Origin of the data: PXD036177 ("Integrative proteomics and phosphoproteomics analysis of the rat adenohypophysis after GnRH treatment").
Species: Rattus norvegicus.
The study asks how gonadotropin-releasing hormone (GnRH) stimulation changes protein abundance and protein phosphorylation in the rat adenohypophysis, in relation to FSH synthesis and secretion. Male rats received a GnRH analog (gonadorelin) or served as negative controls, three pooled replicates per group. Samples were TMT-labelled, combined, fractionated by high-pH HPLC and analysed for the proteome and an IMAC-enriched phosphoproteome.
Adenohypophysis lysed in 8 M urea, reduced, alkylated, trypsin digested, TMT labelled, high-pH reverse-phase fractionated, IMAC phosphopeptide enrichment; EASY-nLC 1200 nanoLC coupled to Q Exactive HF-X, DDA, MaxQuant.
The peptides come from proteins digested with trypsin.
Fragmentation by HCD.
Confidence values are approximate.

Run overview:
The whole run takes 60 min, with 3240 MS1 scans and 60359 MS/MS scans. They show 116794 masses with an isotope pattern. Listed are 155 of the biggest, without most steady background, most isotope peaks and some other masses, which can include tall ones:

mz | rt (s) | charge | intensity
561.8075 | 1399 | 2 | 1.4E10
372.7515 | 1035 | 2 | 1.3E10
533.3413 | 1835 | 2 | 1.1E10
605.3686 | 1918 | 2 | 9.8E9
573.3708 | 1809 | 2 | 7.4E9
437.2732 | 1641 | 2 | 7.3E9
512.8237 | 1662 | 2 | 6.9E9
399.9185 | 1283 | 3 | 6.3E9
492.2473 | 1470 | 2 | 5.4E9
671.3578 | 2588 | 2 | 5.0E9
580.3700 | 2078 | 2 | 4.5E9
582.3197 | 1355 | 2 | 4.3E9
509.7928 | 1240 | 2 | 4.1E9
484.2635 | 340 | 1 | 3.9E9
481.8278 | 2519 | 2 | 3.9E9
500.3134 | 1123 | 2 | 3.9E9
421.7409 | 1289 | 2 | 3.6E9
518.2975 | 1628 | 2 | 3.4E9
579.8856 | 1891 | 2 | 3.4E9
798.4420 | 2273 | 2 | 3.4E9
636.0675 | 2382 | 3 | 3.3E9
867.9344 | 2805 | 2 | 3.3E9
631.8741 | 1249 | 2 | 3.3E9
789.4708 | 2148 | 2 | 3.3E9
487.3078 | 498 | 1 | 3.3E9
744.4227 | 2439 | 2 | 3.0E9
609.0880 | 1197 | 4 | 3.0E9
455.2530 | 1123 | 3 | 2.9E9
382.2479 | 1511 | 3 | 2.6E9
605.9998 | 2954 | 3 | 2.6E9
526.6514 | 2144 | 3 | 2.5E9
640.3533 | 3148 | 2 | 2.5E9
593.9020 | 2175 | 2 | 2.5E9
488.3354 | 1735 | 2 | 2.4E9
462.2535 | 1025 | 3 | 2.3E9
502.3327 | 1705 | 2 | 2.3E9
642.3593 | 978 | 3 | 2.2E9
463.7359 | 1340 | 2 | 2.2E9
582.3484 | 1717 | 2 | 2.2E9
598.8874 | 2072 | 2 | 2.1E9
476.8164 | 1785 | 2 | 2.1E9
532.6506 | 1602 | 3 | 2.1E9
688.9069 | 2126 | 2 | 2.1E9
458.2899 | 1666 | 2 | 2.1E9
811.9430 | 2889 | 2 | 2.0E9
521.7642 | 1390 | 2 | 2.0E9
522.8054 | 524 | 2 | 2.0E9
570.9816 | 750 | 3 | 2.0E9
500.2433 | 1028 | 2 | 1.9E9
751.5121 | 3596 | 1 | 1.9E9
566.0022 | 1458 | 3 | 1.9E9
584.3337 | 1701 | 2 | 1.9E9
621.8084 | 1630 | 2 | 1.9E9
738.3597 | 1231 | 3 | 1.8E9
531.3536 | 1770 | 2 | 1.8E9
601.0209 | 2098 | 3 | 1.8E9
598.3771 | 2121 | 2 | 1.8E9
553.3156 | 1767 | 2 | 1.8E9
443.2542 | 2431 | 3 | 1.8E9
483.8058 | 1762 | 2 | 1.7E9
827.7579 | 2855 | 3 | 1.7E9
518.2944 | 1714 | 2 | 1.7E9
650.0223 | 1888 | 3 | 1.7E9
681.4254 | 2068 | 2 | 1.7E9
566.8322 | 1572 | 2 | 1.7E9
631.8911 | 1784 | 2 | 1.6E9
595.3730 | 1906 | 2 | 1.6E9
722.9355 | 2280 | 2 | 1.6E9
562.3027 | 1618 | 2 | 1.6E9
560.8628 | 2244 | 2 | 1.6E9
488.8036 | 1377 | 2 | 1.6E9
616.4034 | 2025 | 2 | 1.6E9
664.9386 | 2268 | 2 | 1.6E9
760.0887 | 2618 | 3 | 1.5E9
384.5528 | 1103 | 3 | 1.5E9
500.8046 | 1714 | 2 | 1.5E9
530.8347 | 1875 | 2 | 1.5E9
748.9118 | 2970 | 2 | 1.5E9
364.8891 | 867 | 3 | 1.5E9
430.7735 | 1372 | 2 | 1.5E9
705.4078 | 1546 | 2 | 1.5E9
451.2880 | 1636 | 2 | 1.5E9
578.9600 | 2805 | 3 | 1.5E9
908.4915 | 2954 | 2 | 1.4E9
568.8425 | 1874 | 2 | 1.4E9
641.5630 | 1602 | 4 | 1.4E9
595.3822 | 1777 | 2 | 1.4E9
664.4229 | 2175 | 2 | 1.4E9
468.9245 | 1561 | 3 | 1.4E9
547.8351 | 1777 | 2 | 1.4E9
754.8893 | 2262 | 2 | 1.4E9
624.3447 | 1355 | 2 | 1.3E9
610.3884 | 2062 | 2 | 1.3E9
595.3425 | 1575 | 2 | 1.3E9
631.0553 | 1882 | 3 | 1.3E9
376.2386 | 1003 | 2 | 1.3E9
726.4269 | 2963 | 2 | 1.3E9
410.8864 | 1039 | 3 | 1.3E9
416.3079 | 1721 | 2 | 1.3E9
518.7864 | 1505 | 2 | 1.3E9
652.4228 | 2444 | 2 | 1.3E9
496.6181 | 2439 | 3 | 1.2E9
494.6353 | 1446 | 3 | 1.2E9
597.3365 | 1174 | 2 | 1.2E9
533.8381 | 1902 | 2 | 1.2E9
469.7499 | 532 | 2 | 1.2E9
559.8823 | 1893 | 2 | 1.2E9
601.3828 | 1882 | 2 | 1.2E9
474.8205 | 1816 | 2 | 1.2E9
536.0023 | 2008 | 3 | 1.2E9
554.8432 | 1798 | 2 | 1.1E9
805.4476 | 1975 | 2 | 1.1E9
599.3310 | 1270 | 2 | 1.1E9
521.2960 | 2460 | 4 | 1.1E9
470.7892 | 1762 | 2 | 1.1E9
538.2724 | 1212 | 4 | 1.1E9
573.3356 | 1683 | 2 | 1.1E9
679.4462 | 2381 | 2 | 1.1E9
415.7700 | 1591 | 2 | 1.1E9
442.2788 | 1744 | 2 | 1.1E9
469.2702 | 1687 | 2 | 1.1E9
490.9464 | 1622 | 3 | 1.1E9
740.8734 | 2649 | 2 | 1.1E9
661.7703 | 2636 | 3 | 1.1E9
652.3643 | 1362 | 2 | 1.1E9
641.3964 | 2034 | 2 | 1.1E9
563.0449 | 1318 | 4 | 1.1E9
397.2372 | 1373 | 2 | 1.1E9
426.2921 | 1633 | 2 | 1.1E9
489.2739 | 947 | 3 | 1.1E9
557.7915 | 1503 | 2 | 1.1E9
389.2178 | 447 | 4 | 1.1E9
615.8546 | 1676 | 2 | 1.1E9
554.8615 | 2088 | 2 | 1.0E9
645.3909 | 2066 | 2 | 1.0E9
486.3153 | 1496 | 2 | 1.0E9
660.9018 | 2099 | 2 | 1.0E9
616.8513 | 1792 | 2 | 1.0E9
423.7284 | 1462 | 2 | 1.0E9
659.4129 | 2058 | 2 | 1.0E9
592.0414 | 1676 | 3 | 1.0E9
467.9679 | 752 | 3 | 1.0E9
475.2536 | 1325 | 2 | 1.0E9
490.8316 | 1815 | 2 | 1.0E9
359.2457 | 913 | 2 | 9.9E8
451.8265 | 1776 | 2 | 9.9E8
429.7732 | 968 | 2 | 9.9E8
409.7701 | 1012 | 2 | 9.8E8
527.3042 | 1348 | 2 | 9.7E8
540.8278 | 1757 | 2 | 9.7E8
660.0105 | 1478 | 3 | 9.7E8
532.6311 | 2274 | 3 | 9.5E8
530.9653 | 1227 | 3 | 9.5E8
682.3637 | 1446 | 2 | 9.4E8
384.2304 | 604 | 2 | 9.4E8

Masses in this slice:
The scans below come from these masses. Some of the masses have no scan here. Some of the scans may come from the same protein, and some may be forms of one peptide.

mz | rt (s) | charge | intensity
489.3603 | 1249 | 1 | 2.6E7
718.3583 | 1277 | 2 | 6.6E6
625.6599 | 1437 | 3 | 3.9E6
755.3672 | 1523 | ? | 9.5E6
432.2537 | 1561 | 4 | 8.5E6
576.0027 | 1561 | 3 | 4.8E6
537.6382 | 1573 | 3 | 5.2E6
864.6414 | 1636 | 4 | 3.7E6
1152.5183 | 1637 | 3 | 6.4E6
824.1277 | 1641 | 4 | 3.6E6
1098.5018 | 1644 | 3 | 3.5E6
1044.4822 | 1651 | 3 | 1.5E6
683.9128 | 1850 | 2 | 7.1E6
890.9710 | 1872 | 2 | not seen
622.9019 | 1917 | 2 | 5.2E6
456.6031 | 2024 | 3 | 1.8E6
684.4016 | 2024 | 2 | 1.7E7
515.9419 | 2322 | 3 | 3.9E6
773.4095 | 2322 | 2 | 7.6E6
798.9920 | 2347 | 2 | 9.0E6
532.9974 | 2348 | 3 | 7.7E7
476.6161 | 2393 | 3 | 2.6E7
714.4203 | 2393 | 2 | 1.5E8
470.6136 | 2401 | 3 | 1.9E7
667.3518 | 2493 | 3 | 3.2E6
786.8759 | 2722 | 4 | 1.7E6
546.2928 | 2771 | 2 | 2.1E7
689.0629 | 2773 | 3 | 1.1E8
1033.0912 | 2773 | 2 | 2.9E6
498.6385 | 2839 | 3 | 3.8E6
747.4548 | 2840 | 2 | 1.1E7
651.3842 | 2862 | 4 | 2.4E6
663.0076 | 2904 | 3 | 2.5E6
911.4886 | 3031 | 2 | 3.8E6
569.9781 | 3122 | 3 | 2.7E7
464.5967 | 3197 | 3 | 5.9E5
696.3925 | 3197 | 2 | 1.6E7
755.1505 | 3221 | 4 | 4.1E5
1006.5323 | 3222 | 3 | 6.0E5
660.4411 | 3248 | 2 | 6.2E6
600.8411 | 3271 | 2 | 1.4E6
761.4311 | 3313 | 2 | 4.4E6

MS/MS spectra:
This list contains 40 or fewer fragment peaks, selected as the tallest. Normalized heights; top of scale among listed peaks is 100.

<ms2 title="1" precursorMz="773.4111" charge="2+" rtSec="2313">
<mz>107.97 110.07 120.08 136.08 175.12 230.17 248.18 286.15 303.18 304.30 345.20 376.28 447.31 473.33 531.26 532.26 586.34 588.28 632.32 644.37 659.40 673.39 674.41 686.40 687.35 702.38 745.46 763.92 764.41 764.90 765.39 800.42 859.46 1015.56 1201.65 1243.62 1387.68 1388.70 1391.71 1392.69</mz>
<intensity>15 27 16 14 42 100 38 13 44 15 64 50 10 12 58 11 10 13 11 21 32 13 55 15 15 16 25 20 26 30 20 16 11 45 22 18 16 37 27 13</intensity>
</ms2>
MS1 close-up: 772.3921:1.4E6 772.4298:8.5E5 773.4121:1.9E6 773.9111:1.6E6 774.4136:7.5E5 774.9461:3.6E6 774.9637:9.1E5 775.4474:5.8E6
Leading candidate: [TMT6plex]-DADGVLNSLEQR
Confidence: high, 99%
Protein: RCG41048, isoform CRA_a (Akap9, A6K272)
Peak annotations: 175.12 is y1, 303.18 is y2, 859.46 is y7, 1015.56 is y9, 345.20 is b1, 531.26 is b3, 588.28 is b4, 687.35 is b5, 800.42 is b6, 1243.62 is b10, 286.15 is y2-17, 764.41 is precursor-18^2, 764.90 is precursor-17^2, 230.17 is cleaved tag

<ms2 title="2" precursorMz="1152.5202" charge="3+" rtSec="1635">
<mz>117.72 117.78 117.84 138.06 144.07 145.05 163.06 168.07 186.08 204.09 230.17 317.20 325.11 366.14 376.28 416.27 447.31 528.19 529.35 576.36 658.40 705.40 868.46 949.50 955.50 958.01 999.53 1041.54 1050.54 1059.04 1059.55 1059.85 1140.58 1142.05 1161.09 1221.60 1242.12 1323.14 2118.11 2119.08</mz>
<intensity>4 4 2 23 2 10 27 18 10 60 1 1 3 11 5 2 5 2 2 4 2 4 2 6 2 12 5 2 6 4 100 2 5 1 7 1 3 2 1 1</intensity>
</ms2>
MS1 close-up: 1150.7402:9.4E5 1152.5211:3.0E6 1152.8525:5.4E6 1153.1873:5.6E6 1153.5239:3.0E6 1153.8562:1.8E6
Leading candidate: [TMT6plex]-SVLEN[Glycan:HexNAc2Hex7]STSYEEAK[TMT6plex]
Confidence: fairly high, 90%
Protein: Acid ceramidase (Asah1, Q6P7S1)
Peak annotations: 376.28 is y1, 447.31 is y2, 576.36 is y3, 705.40 is y4, 868.46 is y5, 955.50 is y6, 317.20 is b1, 416.27 is b2, 529.35 is b3, 658.40 is b4, 138.06 is HexNAc fragment, 144.07 is HexNAc fragment, 168.07 is HexNAc-2H2O, 186.08 is HexNAc-H2O, 204.09 is HexNAc, 366.14 is HexHexNAc, 528.19 is Hex2HexNAc, 958.01 is Y0^2, 1059.55 is Y1^2, 1161.09 is Y2^2, 1242.12 is Y3^2, 1323.14 is Y4^2, 230.17 is cleaved tag

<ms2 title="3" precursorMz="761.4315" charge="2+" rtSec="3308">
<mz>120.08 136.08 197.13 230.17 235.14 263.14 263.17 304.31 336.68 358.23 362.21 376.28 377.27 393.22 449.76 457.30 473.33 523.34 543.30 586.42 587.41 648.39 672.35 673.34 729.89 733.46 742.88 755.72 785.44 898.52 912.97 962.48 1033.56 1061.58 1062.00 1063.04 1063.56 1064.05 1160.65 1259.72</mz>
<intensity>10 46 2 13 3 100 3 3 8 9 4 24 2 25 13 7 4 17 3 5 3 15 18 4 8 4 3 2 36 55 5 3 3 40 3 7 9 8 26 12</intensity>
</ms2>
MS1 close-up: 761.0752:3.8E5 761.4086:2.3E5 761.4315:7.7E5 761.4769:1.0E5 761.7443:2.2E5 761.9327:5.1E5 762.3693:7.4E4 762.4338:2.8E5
Leading candidate: [TMT6plex]-GQQELLYVVPF
Confidence: high, 99%
Protein: CCR4-NOT transcription complex, subunit 1 (Cnot1, G3V7M0)
Peak annotations: 263.14 is y2, 362.21 is y3, 672.35 is b4, 785.44 is b5, 898.52 is b6, 1061.58 is b7, 1160.65 is b8, 1259.72 is b9, 197.13 is internal VP, 120.08 is imm(F), 136.08 is imm(Y), 230.17 is cleaved tag

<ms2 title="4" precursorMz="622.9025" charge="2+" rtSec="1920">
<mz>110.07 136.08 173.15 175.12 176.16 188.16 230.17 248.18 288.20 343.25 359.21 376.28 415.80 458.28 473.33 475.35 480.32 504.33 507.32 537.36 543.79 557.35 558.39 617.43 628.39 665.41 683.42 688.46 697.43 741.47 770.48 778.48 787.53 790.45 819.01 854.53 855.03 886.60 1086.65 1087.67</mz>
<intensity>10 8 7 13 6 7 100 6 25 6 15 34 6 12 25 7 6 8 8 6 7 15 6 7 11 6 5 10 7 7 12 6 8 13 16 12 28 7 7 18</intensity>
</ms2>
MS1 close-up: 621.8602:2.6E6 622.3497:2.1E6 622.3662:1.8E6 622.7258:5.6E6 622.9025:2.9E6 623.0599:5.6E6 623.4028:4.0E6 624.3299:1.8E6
Leading candidate: [TMT6plex]-EVVALQK[TMT6plex]
Confidence: high, 98%
Protein: RCG41048, isoform CRA_a (Akap9, A6K272)
Peak annotations: 376.28 is y1, 504.33 is y2, 617.43 is y3, 688.46 is y4, 787.53 is y5, 886.60 is y6, 359.21 is b1, 458.28 is b2, 557.35 is b3, 628.39 is b4, 741.47 is b5, 230.17 is cleaved tag

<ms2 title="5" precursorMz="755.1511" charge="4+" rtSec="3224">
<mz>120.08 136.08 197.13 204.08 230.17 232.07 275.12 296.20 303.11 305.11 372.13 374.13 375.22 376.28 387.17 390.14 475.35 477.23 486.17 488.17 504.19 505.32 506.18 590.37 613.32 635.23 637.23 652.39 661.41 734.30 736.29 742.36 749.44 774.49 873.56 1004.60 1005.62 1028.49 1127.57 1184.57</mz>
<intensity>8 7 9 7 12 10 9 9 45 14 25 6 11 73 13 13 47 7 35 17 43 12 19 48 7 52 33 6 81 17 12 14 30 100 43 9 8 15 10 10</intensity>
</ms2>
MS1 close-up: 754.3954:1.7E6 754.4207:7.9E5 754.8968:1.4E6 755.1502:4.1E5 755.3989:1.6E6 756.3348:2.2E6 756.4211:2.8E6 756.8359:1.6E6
Leading candidate: [TMT6plex]-GYYEQTGVGPLPVVLFN[Deamidated]GM[Oxidation]PFEK[TMT6plex]
Confidence: low, 55%
Could also be: [TMT6plex]-GYYEQTGVGP[Oxidation]LPVVLFN[Deamidated]GMPFEK[TMT6plex] - very low, 10%; [TMT6plex]-GYYEQTGVGPLP[Oxidation]VVLFN[Deamidated]GMPFEK[TMT6plex] - very low, 10%
These differ only in where the modification sits.
Protein: UDP-glucose:glycoprotein glucosyltransferase 1 (Uggt1, Q9JLA3), if the peptide is right
Peak annotations (top candidate): 376.28 is y1, 505.32 is y2, 652.39 is y3, 749.44 is y4, 375.22 is y4^2, 613.32 is b3, 742.36 is b4, 1028.49 is b7, 1127.57 is b8, 1184.57 is b9, 296.20 is internal PVV, 120.08 is imm(F), 136.08 is imm(Y), 230.17 is cleaved tag

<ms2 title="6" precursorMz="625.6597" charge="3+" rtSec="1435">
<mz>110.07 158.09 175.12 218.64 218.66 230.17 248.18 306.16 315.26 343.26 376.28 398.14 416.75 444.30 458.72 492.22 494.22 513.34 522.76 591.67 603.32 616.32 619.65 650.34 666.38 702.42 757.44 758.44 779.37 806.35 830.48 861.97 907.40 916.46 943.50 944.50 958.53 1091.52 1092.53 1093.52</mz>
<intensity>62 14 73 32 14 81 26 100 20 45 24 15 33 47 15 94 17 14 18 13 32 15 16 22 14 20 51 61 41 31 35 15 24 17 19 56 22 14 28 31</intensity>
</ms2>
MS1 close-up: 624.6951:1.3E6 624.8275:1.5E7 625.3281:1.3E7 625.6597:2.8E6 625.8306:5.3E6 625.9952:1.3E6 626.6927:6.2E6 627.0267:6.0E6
Leading candidate: [TMT6plex]-QYEEHQQATELLR via the M+1 peak
Confidence: high, 99%
Protein: RCG41048, isoform CRA_a (Akap9, A6K272)
Peak annotations: 175.12 is y1, 702.42 is y6, 830.48 is y7, 958.53 is y8, 650.34 is b3, 779.37 is b4, 458.72 is b5^2, 522.76 is b6^2, 158.09 is y1-17, 619.65 is precursor-17^3, 110.07 is imm(H), 230.17 is cleaved tag

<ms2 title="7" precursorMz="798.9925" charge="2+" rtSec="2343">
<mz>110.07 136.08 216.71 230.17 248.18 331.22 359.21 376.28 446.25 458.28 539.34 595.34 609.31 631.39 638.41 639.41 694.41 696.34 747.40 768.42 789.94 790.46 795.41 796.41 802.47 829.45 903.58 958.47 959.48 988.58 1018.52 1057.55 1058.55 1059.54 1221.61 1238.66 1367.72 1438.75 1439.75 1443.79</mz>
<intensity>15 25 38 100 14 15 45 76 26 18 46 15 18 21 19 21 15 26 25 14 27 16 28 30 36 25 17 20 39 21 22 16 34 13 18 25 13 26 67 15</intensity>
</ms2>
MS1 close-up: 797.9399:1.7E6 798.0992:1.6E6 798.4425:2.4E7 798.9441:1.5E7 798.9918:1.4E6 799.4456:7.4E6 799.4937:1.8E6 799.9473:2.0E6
Leading candidate: [TMT6plex]-VEHVVSVLEK[TMT6plex]
Confidence: fairly high, 85%
Protein: UDP-glucose:glycoprotein glucosyltransferase 1 (Uggt1, Q9JLA3)
Peak annotations: 376.28 is y1, 903.58 is y6, 458.28 is b2, 595.34 is b3, 694.41 is b4, 110.07 is imm(H), 230.17 is cleaved tag
Probable second peptide in the scan: [TMT6plex]-ESYSVYVYK[TMT6plex] (2+), giving 446.25 is b2, 539.34 is y2, 609.31 is b3, 638.41 is y3, 696.34 is b4, 795.41 is b5, 958.47 is b6, 1057.55 is b7

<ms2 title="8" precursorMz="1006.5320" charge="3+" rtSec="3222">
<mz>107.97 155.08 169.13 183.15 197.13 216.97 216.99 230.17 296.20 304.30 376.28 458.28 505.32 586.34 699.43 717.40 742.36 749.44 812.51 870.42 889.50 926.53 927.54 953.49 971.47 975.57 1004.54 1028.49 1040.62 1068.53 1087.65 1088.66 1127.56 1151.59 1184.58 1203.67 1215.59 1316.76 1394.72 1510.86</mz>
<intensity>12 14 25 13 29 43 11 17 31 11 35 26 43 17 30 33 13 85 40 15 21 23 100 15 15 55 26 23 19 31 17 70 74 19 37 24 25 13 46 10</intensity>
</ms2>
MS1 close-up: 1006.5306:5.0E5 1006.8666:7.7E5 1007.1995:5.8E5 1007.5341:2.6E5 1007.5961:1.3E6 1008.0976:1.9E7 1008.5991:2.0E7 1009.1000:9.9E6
Leading candidate: [TMT6plex]-GYYEQTGVGPLPVVLFN[Deamidated]GM[Oxidation]PFEK[TMT6plex]
Confidence: high, 99%
Protein: UDP-glucose:glycoprotein glucosyltransferase 1 (Uggt1, Q9JLA3)
Peak annotations: 376.28 is y1, 505.32 is y2, 749.44 is y4, 953.49 is y6, 1068.53 is y7, 1215.59 is y8, 742.36 is b4, 870.42 is b5, 971.47 is b6, 1028.49 is b7, 1127.56 is b8, 1184.58 is b9, 1394.72 is b11, 889.50 is y6-64, 1151.59 is y8-64, 296.20 is internal PVV, 230.17 is cleaved tag

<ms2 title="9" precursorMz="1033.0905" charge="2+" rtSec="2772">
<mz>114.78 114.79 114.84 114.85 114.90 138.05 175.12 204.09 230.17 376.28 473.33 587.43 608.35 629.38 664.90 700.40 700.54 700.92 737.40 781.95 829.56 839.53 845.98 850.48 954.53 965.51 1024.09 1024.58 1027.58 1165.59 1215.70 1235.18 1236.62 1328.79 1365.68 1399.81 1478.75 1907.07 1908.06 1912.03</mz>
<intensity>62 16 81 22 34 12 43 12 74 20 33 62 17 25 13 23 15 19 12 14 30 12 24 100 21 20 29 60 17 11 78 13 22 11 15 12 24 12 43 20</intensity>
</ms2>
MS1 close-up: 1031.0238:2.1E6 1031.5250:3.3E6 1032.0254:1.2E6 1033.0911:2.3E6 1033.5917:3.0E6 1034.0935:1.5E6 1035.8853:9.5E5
Leading candidate: [TMT6plex]-K[TMT6plex]LEAAEDIAYQLSR
Confidence: high, 99%
Protein: Prohibitin 1 (Phb1, P67779)
Peak annotations: 175.12 is y1, 737.40 is y6, 850.48 is y7, 965.51 is y8, 1165.59 is y10, 1236.62 is y11, 1478.75 is y13, 587.43 is b1, 829.56 is b3, 1215.70 is b7, 608.35 is b7^2, 1328.79 is b8, 664.90 is b8^2, 781.95 is b10^2, 845.98 is b11^2, 1024.09 is precursor-18^2, 1024.58 is precursor-17^2, 230.17 is cleaved tag

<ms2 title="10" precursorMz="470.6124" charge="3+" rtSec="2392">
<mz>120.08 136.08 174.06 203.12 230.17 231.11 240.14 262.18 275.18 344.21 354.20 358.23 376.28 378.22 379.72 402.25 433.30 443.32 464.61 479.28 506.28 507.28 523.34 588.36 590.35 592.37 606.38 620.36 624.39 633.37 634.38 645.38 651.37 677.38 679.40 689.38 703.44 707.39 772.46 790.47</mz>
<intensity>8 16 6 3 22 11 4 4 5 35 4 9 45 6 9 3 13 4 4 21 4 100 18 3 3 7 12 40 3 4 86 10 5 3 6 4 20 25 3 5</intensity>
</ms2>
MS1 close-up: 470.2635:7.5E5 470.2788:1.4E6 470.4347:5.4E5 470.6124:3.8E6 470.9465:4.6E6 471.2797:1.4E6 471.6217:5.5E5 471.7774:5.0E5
Leading candidate: [TMT6plex]-NYLSPT[Dehydrated]FK[TMT6plex]
Confidence: fairly high, 85%
Protein: UDP-glucose:glycoprotein glucosyltransferase 1 (Uggt1, Q9JLA3)
Peak annotations: 376.28 is y1, 523.34 is y2, 262.18 is y2^2, 606.38 is y3, 703.44 is y4, 790.47 is y5, 344.21 is b1, 507.28 is b2, 620.36 is b3, 707.39 is b4, 772.46 is y5-18, 689.38 is b4-18, 479.28 is a2, 592.37 is a3, 679.40 is a4, 464.61 is precursor-18^3, 203.12 is internal T[Dehydrated]F-28, 231.11 is internal T[Dehydrated]F, 120.08 is imm(F), 136.08 is imm(Y), 230.17 is cleaved tag

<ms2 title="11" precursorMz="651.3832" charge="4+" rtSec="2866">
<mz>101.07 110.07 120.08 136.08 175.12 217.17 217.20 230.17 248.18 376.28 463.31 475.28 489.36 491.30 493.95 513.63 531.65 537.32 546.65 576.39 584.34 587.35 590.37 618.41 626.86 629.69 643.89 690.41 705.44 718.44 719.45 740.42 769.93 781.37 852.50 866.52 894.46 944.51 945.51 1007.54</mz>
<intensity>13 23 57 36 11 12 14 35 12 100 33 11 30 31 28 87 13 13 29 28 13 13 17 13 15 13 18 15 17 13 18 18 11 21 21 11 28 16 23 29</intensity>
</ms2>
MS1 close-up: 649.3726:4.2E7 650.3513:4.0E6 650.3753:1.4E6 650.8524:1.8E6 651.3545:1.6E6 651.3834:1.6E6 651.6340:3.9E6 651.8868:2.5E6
Leading candidate: [TMT6plex]-K[TMT6plex]LEEQSLHDVLFELSK[TMT6plex]
Confidence: high, 99%
Protein: Phospholipid-transporting ATPase (Atp11a, D4A7K5)
Peak annotations: 376.28 is y1, 463.31 is y2, 576.39 is y3, 705.44 is y4, 852.50 is y5, 587.35 is b6^2, 643.89 is b7^2, 475.28 is b8^3, 769.93 is b9^2, 513.63 is b9^3, 546.65 is b10^3, 584.34 is b11^3, 101.07 is imm(Q), 110.07 is imm(H), 120.08 is imm(F), 230.17 is cleaved tag

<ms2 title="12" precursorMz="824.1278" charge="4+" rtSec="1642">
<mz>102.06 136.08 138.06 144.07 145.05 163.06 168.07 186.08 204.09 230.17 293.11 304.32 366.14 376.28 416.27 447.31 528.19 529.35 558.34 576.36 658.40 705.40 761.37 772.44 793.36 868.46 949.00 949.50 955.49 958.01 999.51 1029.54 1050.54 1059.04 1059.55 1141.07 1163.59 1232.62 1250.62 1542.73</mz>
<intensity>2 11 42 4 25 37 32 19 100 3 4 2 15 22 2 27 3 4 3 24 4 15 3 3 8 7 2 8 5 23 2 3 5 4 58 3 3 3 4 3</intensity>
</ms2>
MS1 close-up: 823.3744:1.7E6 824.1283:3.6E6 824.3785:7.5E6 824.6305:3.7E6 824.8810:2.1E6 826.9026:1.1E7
Leading candidate: [TMT6plex]-SVLEN[Glycan:HexNAc2Hex6]STSYEEAK[TMT6plex]
Confidence: fairly high, 90%
Protein: Acid ceramidase (Asah1, Q6P7S1)
Peak annotations: 376.28 is y1, 447.31 is y2, 576.36 is y3, 705.40 is y4, 868.46 is y5, 955.49 is y6, 416.27 is b2, 529.35 is b3, 658.40 is b4, 772.44 is b5, 558.34 is y3-18, 1029.54 is b8-18, 138.06 is HexNAc fragment, 144.07 is HexNAc fragment, 168.07 is HexNAc-2H2O, 186.08 is HexNAc-H2O, 204.09 is HexNAc, 366.14 is HexHexNAc, 528.19 is Hex2HexNAc, 958.01 is Y0^2, 1059.55 is Y1^2, 293.11 is internal YE, 102.06 is imm(E), 136.08 is imm(Y), 230.17 is cleaved tag

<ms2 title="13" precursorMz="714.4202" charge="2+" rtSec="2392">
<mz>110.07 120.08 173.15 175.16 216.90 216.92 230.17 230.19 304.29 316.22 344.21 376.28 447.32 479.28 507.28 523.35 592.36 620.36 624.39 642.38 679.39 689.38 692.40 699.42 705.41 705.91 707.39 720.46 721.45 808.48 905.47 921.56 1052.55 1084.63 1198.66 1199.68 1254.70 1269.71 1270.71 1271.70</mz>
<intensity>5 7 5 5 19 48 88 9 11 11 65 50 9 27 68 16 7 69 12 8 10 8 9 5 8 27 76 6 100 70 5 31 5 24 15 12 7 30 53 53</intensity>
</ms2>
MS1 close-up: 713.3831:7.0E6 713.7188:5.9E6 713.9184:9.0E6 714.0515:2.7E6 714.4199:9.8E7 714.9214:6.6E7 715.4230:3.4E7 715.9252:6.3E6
Against scan 10, this peptide measures about 18.01 Da heavier. Recurring here: that scan's b1, b2, b3, b4, y1 and y2. Moved by the same mass: that scan's y3 to 624.39, y4 to 721.45, y5 to 808.48.
Leading candidate: [TMT6plex]-NYLSPTFK[TMT6plex]
Confidence: high, 99%
Protein: UDP-glucose:glycoprotein glucosyltransferase 1 (Uggt1, Q9JLA3)
Peak annotations: 376.28 is y1, 523.35 is y2, 624.39 is y3, 721.45 is y4, 808.48 is y5, 921.56 is y6, 1084.63 is y7, 344.21 is b1, 507.28 is b2, 620.36 is b3, 707.39 is b4, 1052.55 is b7, 689.38 is b4-18, 316.22 is a1, 479.28 is a2, 592.36 is a3, 679.39 is a4, 705.41 is precursor-18^2, 705.91 is precursor-17^2, 120.08 is imm(F), 230.17 is cleaved tag

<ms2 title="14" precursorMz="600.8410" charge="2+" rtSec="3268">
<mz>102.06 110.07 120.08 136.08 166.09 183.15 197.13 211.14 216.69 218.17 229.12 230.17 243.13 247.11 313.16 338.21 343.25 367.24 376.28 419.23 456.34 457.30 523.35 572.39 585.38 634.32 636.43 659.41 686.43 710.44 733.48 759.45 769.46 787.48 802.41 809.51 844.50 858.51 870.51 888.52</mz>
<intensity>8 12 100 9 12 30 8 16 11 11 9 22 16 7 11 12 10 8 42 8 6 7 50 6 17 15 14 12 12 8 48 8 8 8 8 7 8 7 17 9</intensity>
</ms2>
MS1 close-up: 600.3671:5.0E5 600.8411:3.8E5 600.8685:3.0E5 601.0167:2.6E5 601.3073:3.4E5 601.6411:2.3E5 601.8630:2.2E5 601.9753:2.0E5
Leading candidate: [TMT6plex]-ILETTTFF
Confidence: high, 99%
Protein: UDP-glucose:glycoprotein glucosyltransferase 1 (Uggt1, Q9JLA3)
Peak annotations: 166.09 is y1, 313.16 is y2, 343.25 is b1, 456.34 is b2, 585.38 is b3, 686.43 is b4, 787.48 is b5, 888.52 is b6, 769.46 is b5-18, 870.51 is b6-18, 102.06 is imm(E), 120.08 is imm(F), 230.17 is cleaved tag

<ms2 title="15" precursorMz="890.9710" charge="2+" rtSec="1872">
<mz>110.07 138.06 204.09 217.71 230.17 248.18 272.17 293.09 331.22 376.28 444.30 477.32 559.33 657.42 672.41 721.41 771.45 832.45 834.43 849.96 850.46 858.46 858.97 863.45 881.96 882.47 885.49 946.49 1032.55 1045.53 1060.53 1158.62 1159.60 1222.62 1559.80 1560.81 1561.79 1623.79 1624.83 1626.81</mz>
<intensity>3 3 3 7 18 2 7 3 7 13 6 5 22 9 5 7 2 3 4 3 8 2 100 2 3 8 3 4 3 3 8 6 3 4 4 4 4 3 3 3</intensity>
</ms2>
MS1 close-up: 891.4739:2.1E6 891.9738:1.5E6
Leading candidate: [TMT6plex]-TIDLC[Carbamidomethyl]NNPM[Oxidation]TK[TMT6plex]
Confidence: high, 99%
Protein: UDP-glucose:glycoprotein glucosyltransferase 1 (Uggt1, Q9JLA3)
Peak annotations: 376.28 is y1, 477.32 is y2, 721.41 is y4, 1222.62 is y8, 331.22 is b1, 444.30 is b2, 559.33 is b3, 672.41 is b4, 832.45 is b5, 946.49 is b6, 1060.53 is b7, 657.42 is y4-64, 1045.53 is y7-64, 1158.62 is y8-64, 858.97 is precursor-64^2, 881.96 is precursor-18^2, 882.47 is precursor-17^2, 230.17 is cleaved tag

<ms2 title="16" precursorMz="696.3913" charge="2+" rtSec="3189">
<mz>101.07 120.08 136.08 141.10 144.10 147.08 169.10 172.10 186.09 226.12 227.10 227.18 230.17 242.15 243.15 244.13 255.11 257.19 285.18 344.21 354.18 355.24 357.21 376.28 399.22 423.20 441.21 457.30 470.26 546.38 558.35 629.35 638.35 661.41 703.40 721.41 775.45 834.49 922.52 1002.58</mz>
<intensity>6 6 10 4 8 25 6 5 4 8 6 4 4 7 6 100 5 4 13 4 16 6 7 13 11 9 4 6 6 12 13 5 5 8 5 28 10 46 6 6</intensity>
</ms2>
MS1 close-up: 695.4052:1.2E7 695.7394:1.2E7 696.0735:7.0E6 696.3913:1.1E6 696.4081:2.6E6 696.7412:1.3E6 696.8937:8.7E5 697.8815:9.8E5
Leading candidate: [TMT6plex]-NITYLPAGQSV
Confidence: high, 99%
Protein: Prohibitin 1 (Phb1, P67779)
Peak annotations: 344.21 is b1, 457.30 is b2, 558.35 is b3, 721.41 is b4, 834.49 is b5, 1002.58 is b7, 703.40 is b4-18, 226.12 is internal PAG, 354.18 is internal PAGQ, 441.21 is internal PAGQS, 101.07 is imm(Q), 136.08 is imm(Y), 230.17 is cleaved tag

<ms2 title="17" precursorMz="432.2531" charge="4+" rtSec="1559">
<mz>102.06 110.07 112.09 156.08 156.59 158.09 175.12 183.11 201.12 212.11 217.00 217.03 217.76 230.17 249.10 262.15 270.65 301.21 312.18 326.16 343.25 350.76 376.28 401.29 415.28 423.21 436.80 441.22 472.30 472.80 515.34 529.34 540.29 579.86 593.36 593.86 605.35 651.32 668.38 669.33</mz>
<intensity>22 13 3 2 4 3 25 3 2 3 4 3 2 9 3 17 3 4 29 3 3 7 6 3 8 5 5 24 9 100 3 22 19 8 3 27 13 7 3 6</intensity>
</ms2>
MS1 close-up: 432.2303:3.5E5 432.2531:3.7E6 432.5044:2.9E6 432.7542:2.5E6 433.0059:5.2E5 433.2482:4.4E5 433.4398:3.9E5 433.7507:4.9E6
Leading candidate: [TMT6plex]-LK[TMT6plex]EDLEVEHR
Confidence: high, 99%
Protein: RCG41048, isoform CRA_a (Akap9, A6K272)
Peak annotations: 175.12 is y1, 312.18 is y2, 156.59 is y2^2, 441.22 is y3, 540.29 is y4, 270.65 is y4^2, 669.33 is y5, 343.25 is b1, 350.76 is b2^2, 415.28 is b3^2, 472.80 is b4^2, 529.34 is b5^2, 593.86 is b6^2, 158.09 is y1-17, 423.21 is y3-18, 212.11 is y3-18^2, 651.32 is y5-18, 326.16 is y5-18^2, 102.06 is imm(E), 110.07 is imm(H), 112.09 is imm(R-17), 230.17 is cleaved tag

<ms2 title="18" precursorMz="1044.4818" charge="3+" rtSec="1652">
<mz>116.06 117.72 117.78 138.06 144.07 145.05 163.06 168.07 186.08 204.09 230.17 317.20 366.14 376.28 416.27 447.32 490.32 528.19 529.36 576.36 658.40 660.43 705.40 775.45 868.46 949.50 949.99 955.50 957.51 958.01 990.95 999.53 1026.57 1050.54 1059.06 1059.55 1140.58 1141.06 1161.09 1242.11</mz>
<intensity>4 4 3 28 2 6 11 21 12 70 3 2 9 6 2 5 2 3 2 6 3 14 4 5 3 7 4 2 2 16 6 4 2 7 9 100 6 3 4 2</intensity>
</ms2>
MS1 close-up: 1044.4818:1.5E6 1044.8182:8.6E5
Leading candidate: [TMT6plex]-SVLEN[Glycan:HexNAc2Hex5]STSYEEAK[TMT6plex]
Confidence: fairly high, 90%
Protein: Acid ceramidase (Asah1, Q6P7S1)
Peak annotations: 376.28 is y1, 447.32 is y2, 576.36 is y3, 705.40 is y4, 868.46 is y5, 955.50 is y6, 317.20 is b1, 416.27 is b2, 529.36 is b3, 658.40 is b4, 138.06 is HexNAc fragment, 144.07 is HexNAc fragment, 168.07 is HexNAc-2H2O, 186.08 is HexNAc-H2O, 204.09 is HexNAc, 366.14 is HexHexNAc, 528.19 is Hex2HexNAc, 958.01 is Y0^2, 1059.55 is Y1^2, 1161.09 is Y2^2, 1242.11 is Y3^2, 230.17 is cleaved tag

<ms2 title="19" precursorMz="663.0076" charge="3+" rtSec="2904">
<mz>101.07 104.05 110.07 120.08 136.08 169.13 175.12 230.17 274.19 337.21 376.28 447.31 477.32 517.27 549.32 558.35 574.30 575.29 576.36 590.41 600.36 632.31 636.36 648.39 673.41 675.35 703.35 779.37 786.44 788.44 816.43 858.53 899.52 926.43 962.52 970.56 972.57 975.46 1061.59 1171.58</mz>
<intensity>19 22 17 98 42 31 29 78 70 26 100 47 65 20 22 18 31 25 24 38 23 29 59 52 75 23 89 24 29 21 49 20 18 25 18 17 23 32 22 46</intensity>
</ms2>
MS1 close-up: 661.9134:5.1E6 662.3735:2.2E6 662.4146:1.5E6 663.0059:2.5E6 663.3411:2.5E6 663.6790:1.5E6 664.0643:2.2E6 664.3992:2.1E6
Leading candidate: [TMT6plex]-EESQIPVDEVFFYR
Confidence: fairly high, 90%
Protein: CCAAT/enhancer-binding protein zeta (Cebpz, D3ZNU1)
Peak annotations: 175.12 is y1, 975.46 is y7, 1171.58 is y9, 575.29 is b3, 703.35 is b4, 816.43 is b5, 675.35 is a4, 788.44 is a5, 101.07 is imm(Q), 120.08 is imm(F), 136.08 is imm(Y), 230.17 is cleaved tag

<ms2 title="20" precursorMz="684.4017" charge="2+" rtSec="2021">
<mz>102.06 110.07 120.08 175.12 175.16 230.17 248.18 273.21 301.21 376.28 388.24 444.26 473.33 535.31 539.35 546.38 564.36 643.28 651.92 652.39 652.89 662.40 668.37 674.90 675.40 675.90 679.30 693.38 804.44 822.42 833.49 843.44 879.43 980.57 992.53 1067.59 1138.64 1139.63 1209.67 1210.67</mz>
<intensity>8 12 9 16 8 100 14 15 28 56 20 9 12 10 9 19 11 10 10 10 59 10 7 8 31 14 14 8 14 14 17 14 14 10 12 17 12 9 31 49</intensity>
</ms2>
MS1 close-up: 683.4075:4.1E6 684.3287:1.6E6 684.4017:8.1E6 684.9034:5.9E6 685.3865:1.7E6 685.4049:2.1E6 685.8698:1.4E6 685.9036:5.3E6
Leading candidate: [TMT6plex]-ASFGTEGLK[TMT6plex]
Confidence: high, 99%
Protein: RCG41048, isoform CRA_a (Akap9, A6K272)
Peak annotations: 376.28 is y1, 546.38 is y3, 833.49 is y6, 980.57 is y7, 1067.59 is y8, 301.21 is b1, 388.24 is b2, 535.31 is b3, 693.38 is b5, 822.42 is b6, 992.53 is b8, 273.21 is a1, 675.40 is precursor-18^2, 102.06 is imm(E), 120.08 is imm(F), 230.17 is cleaved tag

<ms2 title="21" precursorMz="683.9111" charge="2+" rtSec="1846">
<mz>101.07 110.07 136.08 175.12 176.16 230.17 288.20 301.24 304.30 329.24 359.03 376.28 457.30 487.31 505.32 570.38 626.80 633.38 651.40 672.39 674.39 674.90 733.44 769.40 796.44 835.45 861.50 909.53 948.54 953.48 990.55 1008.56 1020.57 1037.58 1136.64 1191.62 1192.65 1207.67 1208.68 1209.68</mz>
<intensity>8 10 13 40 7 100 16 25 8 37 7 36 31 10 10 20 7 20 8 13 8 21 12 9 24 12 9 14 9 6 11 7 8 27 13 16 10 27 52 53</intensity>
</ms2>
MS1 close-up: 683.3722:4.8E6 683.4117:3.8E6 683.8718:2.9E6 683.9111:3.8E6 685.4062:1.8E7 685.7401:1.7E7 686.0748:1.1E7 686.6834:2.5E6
Leading candidate: [TMT6plex]-VQLYQEK[TMT6plex] via the M+1 peak
Confidence: high, 99%
Protein: RCG41048, isoform CRA_a (Akap9, A6K272)
Peak annotations: 376.28 is y1, 505.32 is y2, 633.38 is y3, 796.44 is y4, 909.53 is y5, 1037.58 is y6, 329.24 is b1, 457.30 is b2, 570.38 is b3, 733.44 is b4, 861.50 is b5, 990.55 is b6, 487.31 is y2-18, 301.24 is a1, 674.90 is precursor-17^2, 101.07 is imm(Q), 136.08 is imm(Y), 230.17 is cleaved tag

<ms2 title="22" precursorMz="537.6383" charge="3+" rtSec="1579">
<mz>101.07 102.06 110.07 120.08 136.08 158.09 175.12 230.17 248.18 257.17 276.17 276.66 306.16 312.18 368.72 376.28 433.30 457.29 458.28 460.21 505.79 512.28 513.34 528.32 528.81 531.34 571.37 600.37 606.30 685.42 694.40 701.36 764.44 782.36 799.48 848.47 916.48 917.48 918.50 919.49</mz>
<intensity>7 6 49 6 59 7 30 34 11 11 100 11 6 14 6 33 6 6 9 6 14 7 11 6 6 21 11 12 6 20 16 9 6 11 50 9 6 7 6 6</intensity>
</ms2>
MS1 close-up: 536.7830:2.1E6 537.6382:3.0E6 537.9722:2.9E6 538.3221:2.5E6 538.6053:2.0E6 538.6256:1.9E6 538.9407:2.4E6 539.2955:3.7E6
Leading candidate: [TMT6plex]-QVVEYYSHK[TMT6plex]
Confidence: high, 99%
Protein: Copine-7 (Cpne7, H1UBN0)
Peak annotations: 376.28 is y1, 513.34 is y2, 257.17 is y2^2, 600.37 is y3, 457.29 is b2, 685.42 is b4, 848.47 is b5, 101.07 is imm(Q), 102.06 is imm(E), 110.07 is imm(H), 136.08 is imm(Y), 230.17 is cleaved tag

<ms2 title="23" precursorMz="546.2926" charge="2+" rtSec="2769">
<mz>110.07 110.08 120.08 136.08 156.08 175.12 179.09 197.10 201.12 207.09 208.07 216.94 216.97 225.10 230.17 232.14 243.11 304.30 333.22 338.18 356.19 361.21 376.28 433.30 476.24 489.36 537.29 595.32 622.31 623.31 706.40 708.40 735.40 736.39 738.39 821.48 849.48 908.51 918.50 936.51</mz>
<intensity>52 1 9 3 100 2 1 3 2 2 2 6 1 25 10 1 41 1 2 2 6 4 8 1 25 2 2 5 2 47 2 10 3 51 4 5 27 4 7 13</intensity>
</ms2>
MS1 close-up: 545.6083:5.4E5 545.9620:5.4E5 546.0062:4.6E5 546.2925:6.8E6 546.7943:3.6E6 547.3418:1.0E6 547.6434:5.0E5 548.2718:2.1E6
Leading candidate: [TMT6plex]-MDFILSH
Confidence: high, 99%
Protein: UDP-glucose:glycoprotein glucosyltransferase 1 (Uggt1, Q9JLA3)
Peak annotations: 156.08 is y1, 243.11 is y2, 356.19 is y3, 361.21 is b1, 476.24 is b2, 623.31 is b3, 736.39 is b4, 849.48 is b5, 936.51 is b6, 225.10 is y2-18, 338.18 is y3-18, 918.50 is b6-18, 333.22 is a1, 595.32 is a3, 708.40 is a4, 821.48 is a5, 908.51 is a6, 537.29 is precursor-18^2, 201.12 is internal LS, 110.07 is imm(H), 120.08 is imm(F), 230.17 is cleaved tag

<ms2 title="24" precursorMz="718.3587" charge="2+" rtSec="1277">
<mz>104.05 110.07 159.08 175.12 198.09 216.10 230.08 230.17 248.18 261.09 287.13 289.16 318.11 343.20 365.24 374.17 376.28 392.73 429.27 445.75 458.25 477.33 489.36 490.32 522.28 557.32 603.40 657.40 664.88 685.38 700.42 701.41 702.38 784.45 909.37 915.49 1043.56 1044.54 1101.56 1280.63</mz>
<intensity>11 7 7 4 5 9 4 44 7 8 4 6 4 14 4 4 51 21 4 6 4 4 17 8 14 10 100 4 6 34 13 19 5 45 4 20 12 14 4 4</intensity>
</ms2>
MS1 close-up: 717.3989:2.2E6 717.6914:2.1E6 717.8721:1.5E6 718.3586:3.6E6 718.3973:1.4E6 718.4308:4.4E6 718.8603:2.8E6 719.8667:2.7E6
Leading candidate: [TMT6plex]-QAQQVMEGTGAS
Confidence: high, 99%
Protein: CCR4-NOT transcription complex, subunit 1 (Cnot1, G3V7M0)
Peak annotations: 429.27 is b2, 557.32 is b3, 685.38 is b4, 784.45 is b5, 915.49 is b6, 1044.54 is b7, 1101.56 is b8, 159.08 is y2-18, 216.10 is y3-18, 374.17 is y5-18, 287.13 is internal GTGA, 318.11 is internal MEG, 104.05 is imm(M), 230.17 is cleaved tag

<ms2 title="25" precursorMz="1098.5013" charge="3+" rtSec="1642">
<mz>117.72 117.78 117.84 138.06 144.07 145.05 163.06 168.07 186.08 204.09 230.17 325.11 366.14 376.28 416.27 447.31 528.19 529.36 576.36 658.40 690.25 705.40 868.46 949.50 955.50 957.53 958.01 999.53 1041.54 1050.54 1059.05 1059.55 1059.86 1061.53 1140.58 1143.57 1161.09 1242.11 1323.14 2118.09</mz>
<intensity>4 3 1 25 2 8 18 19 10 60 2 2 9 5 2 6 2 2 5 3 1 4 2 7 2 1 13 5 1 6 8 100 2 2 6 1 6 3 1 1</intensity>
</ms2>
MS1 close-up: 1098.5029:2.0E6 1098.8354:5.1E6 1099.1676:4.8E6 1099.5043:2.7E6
Leading candidate: [TMT6plex]-SVLEN[Glycan:HexNAc2Hex6]STSYEEAK[TMT6plex]
Confidence: fairly high, 90%
Protein: Acid ceramidase (Asah1, Q6P7S1)
Peak annotations: 376.28 is y1, 447.31 is y2, 576.36 is y3, 705.40 is y4, 868.46 is y5, 955.50 is y6, 1143.57 is y8, 416.27 is b2, 529.36 is b3, 658.40 is b4, 138.06 is HexNAc fragment, 144.07 is HexNAc fragment, 168.07 is HexNAc-2H2O, 186.08 is HexNAc-H2O, 204.09 is HexNAc, 366.14 is HexHexNAc, 528.19 is Hex2HexNAc, 958.01 is Y0^2, 1059.55 is Y1^2, 1161.09 is Y2^2, 1242.11 is Y3^2, 1323.14 is Y4^2, 2118.09 is Y1, 230.17 is cleaved tag

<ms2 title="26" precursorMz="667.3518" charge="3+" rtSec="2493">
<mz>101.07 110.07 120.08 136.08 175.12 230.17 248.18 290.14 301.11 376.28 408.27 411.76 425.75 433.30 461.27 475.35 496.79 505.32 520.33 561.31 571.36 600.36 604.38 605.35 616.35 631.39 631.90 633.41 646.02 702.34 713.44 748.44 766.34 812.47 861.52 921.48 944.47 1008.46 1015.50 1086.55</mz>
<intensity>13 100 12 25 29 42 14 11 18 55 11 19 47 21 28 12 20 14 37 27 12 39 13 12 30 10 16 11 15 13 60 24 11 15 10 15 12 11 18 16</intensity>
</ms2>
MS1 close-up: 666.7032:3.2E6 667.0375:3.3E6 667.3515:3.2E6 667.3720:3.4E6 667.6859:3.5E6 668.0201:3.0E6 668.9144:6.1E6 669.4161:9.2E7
Leading candidate: [TMT6plex]-IQELHAAEILDM[Oxidation]ESR
Confidence: high, 99%
Protein: RCG41048, isoform CRA_a (Akap9, A6K272)
Peak annotations: 175.12 is y1, 766.34 is y6, 1008.46 is y8, 600.36 is b3, 713.44 is b4, 425.75 is b5^2, 461.27 is b6^2, 496.79 is b7^2, 561.31 is b8^2, 702.34 is y6-64, 944.47 is y8-64, 1015.50 is y9-64, 1086.55 is y10-64, 646.02 is precursor-64^3, 101.07 is imm(Q), 110.07 is imm(H), 230.17 is cleaved tag

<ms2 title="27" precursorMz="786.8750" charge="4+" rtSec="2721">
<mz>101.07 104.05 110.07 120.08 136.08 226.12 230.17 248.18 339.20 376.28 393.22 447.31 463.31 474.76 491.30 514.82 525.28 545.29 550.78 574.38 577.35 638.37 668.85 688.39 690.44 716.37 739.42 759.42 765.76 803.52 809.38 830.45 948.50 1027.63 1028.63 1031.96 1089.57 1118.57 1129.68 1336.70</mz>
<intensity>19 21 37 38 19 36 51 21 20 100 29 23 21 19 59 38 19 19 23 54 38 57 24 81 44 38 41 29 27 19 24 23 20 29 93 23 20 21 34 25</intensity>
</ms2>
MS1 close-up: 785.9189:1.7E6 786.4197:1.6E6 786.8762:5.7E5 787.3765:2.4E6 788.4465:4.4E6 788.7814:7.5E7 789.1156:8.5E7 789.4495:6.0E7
Leading candidate: [TMT6plex]-MWFDNQIHEADTTEDQSGATFDK[TMT6plex]
Confidence: fairly high, 90%
Protein: Sodium/potassium-transporting ATPase subunit alpha-2 (Atp1a2, P06686)
Peak annotations: 376.28 is y1, 491.30 is y2, 638.37 is y3, 739.42 is y4, 809.38 is b4, 1031.96 is b15^2, 101.07 is imm(Q), 104.05 is imm(M), 110.07 is imm(H), 120.08 is imm(F), 230.17 is cleaved tag

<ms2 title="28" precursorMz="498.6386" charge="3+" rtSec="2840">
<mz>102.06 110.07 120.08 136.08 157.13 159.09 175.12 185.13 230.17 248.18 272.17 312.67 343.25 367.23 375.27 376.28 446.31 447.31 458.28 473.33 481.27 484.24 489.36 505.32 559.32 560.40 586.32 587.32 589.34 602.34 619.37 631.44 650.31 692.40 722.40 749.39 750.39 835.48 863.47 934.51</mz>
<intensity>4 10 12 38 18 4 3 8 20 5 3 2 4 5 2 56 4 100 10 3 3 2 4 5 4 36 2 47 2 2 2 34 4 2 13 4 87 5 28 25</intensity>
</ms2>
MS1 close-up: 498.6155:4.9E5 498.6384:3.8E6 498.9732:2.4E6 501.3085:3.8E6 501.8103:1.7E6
Leading candidate: [TMT6plex]-LDEYIAIAK[TMT6plex]
Confidence: high, 99%
Protein: REST corepressor 1 (Predicted), isoform CRA_b (Rcor1_predicted, A6KBP7)
Peak annotations: 376.28 is y1, 447.31 is y2, 560.40 is y3, 631.44 is y4, 343.25 is b1, 458.28 is b2, 587.32 is b3, 750.39 is b4, 863.47 is b5, 934.51 is b6, 722.40 is a4, 835.48 is a5, 157.13 is internal IA-28, 185.13 is internal IA, 102.06 is imm(E), 136.08 is imm(Y), 230.17 is cleaved tag

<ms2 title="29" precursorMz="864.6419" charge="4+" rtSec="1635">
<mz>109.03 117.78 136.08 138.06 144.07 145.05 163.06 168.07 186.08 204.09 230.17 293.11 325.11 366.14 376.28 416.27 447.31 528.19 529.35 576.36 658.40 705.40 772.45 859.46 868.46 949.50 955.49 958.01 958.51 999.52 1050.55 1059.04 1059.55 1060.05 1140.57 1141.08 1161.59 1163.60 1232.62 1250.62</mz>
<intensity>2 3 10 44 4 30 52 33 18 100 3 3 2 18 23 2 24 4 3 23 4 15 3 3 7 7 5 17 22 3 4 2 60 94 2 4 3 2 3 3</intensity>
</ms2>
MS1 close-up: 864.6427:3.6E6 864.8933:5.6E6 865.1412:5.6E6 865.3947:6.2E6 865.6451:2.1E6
Leading candidate: [TMT6plex]-SVLEN[Glycan:HexNAc2Hex7]STSYEEAK[TMT6plex]
Confidence: fairly high, 90%
Protein: Acid ceramidase (Asah1, Q6P7S1)
Peak annotations: 376.28 is y1, 447.31 is y2, 576.36 is y3, 705.40 is y4, 868.46 is y5, 955.49 is y6, 416.27 is b2, 529.35 is b3, 658.40 is b4, 772.45 is b5, 859.46 is b6, 138.06 is HexNAc fragment, 144.07 is HexNAc fragment, 168.07 is HexNAc-2H2O, 186.08 is HexNAc-H2O, 204.09 is HexNAc, 366.14 is HexHexNAc, 528.19 is Hex2HexNAc, 958.01 is Y0^2, 1059.55 is Y1^2, 293.11 is internal YE, 136.08 is imm(Y), 230.17 is cleaved tag, 958.51 is Y0^2 iso1, 1060.05 is Y1^2 iso1

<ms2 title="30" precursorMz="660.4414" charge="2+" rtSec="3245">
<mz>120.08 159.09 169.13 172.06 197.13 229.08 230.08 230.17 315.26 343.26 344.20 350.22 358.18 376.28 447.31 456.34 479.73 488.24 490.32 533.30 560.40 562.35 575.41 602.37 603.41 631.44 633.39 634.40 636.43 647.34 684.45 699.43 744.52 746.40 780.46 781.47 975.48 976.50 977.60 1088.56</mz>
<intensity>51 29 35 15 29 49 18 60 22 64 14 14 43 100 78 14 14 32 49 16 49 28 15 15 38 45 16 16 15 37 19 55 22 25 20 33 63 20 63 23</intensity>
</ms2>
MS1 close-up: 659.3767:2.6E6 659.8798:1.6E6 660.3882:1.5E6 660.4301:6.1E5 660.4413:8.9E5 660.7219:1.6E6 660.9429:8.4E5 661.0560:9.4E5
Leading candidate: [TMT6plex]-LLIDLFK[TMT6plex]
Confidence: fairly high, 85%
Could also be: [TMT6plex]-IIIDLFK[TMT6plex] - very low, 5%
These differ only by I and L, which have the same mass.
Protein: CCR4-NOT transcription complex, subunit 1 (Cnot1, G3V7M0)
Peak annotations (top candidate): 376.28 is y1, 636.43 is y3, 343.26 is b1, 456.34 is b2, 684.45 is b4, 315.26 is a1, 120.08 is imm(F), 230.17 is cleaved tag
Probable second peptide in the scan: [TMT6plex]-TAMNVNDLFLAIAK[TMT6plex] (3+), giving 447.31 is y2, 533.30 is b3, 560.40 is y3, 631.44 is y4, 647.34 is b4, 744.52 is y5, 746.40 is b5, 975.48 is b7, 1088.56 is b8

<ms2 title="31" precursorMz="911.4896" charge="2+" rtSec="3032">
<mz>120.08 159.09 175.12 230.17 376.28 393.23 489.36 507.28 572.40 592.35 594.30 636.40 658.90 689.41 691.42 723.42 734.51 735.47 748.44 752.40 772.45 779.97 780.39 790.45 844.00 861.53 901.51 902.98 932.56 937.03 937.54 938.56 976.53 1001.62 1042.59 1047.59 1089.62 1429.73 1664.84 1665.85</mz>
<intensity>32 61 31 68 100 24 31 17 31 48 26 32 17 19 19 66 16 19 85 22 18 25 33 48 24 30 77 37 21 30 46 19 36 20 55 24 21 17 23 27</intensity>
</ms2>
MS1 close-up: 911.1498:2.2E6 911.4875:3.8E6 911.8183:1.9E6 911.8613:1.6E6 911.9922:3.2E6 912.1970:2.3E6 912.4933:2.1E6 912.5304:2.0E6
Leading candidate: [TMT6plex]-YNSWPSSLQELLR
Confidence: fairly high, 85%
Protein: UDP-glucose:glycoprotein glucosyltransferase 1 (Uggt1, Q9JLA3)
Peak annotations: 175.12 is y1, 1042.59 is y9, 393.23 is b1, 507.28 is b2, 780.39 is b4, 752.40 is a4, 902.98 is precursor-17^2, 159.09 is imm(W), 230.17 is cleaved tag

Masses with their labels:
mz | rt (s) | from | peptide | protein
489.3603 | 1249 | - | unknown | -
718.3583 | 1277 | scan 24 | [TMT6plex]-QAQQVMEGTGAS | Cnot1
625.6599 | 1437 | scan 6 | [TMT6plex]-QYEEHQQATELLR via the M+1 peak | Akap9
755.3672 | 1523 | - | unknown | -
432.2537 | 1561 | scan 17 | [TMT6plex]-LK[TMT6plex]EDLEVEHR | Akap9
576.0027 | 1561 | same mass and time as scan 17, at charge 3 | [TMT6plex]-LK[TMT6plex]EDLEVEHR | Akap9
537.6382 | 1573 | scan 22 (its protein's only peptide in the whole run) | [TMT6plex]-QVVEYYSHK[TMT6plex] | Cpne7 (rests on one peptide)
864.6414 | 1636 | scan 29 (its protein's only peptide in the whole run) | [TMT6plex]-SVLEN[Glycan:HexNAc2Hex7]STSYEEAK[TMT6plex] | Asah1 (rests on one peptide)
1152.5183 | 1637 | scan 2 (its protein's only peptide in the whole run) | [TMT6plex]-SVLEN[Glycan:HexNAc2Hex7]STSYEEAK[TMT6plex] | Asah1 (rests on one peptide)
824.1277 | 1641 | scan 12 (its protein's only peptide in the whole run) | [TMT6plex]-SVLEN[Glycan:HexNAc2Hex6]STSYEEAK[TMT6plex] | Asah1 (rests on one peptide)
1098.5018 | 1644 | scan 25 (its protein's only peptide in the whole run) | [TMT6plex]-SVLEN[Glycan:HexNAc2Hex6]STSYEEAK[TMT6plex] | Asah1 (rests on one peptide)
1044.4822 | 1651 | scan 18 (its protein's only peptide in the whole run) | [TMT6plex]-SVLEN[Glycan:HexNAc2Hex5]STSYEEAK[TMT6plex] | Asah1 (rests on one peptide)
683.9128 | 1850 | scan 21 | [TMT6plex]-VQLYQEK[TMT6plex] via the M+1 peak | Akap9
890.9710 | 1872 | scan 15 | [TMT6plex]-TIDLC[Carbamidomethyl]NNPM[Oxidation]TK[TMT6plex] | Uggt1
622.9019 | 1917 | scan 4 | [TMT6plex]-EVVALQK[TMT6plex] | Akap9
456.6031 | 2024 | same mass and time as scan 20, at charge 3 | [TMT6plex]-ASFGTEGLK[TMT6plex] | Akap9
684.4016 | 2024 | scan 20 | [TMT6plex]-ASFGTEGLK[TMT6plex] | Akap9
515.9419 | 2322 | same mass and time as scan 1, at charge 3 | [TMT6plex]-DADGVLNSLEQR | Akap9
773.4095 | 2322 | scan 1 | [TMT6plex]-DADGVLNSLEQR | Akap9
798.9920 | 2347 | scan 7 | [TMT6plex]-VEHVVSVLEK[TMT6plex] | Uggt1
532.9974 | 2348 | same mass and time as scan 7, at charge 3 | [TMT6plex]-VEHVVSVLEK[TMT6plex] | Uggt1
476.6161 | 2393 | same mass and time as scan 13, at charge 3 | [TMT6plex]-NYLSPTFK[TMT6plex] | Uggt1
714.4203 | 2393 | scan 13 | [TMT6plex]-NYLSPTFK[TMT6plex] | Uggt1
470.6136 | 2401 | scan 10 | [TMT6plex]-NYLSPT[Dehydrated]FK[TMT6plex] | Uggt1
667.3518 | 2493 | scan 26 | [TMT6plex]-IQELHAAEILDM[Oxidation]ESR | Akap9
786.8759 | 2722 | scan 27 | [TMT6plex]-MWFDNQIHEADTTEDQSGATFDK[TMT6plex] | Atp1a2
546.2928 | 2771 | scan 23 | [TMT6plex]-MDFILSH | Uggt1
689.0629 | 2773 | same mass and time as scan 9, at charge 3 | [TMT6plex]-K[TMT6plex]LEAAEDIAYQLSR | Phb1
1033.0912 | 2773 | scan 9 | [TMT6plex]-K[TMT6plex]LEAAEDIAYQLSR | Phb1
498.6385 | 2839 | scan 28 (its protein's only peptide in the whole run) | [TMT6plex]-LDEYIAIAK[TMT6plex] | REST corepressor 1 (Predicted), isoform CRA_b (A6KBP7) (rests on one peptide)
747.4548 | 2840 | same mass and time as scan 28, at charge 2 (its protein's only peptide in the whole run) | [TMT6plex]-LDEYIAIAK[TMT6plex] | REST corepressor 1 (Predicted), isoform CRA_b (A6KBP7) (rests on one peptide)
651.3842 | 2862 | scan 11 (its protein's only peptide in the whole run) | [TMT6plex]-K[TMT6plex]LEEQSLHDVLFELSK[TMT6plex] | Atp11a (rests on one peptide)
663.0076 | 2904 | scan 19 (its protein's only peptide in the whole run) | [TMT6plex]-EESQIPVDEVFFYR | Cebpz (rests on one peptide)
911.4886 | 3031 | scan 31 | [TMT6plex]-YNSWPSSLQELLR | Uggt1
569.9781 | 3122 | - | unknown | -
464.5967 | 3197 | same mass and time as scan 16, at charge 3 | [TMT6plex]-NITYLPAGQSV | Phb1
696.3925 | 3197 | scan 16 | [TMT6plex]-NITYLPAGQSV | Phb1
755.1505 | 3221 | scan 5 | [TMT6plex]-GYYEQTGVGPLPVVLFN[Deamidated]GM[Oxidation]PFEK[TMT6plex] (uncertain) | Uggt1, if the peptide is right
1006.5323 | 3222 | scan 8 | [TMT6plex]-GYYEQTGVGPLPVVLFN[Deamidated]GM[Oxidation]PFEK[TMT6plex] | Uggt1
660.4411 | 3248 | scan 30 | [TMT6plex]-LLIDLFK[TMT6plex] | Cnot1
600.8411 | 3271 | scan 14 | [TMT6plex]-ILETTTFF | Uggt1
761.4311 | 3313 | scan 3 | [TMT6plex]-GQQELLYVVPF | Cnot1

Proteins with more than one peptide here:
- Scans 1, 4, 6, 17, 20, 21 and 26: 7 peptides of RCG41048, isoform CRA_a (Akap9, A6K272). These scans cover residues 170-178, 620-629, 1550-1562, 2511-2517, 2586-2592, 2769-2783 and 2986-2997 of its 3834 residues.
- Scans 3, 24 and 30: 3 peptides of CCR4-NOT transcription complex, subunit 1 (Cnot1, G3V7M0). These scans cover residues 1228-1238, 2067-2073 and 2365-2376 of its 2376 residues.
- Scans 7, 8, 10, 13, 14, 15, 23 and 31: 7 peptides of UDP-glucose:glycoprotein glucosyltransferase 1 (Uggt1, Q9JLA3). These scans cover residues 470-482, 586-595, 621-643, 659-666, 870-876, 1293-1300 and 1489-1499 of its 1551 residues. Scan 5 may belong here too.
- Scans 9 and 16: 2 peptides of Prohibitin 1 (Phb1, P67779). These scans cover residues 240-253 and 256-266 of its 272 residues.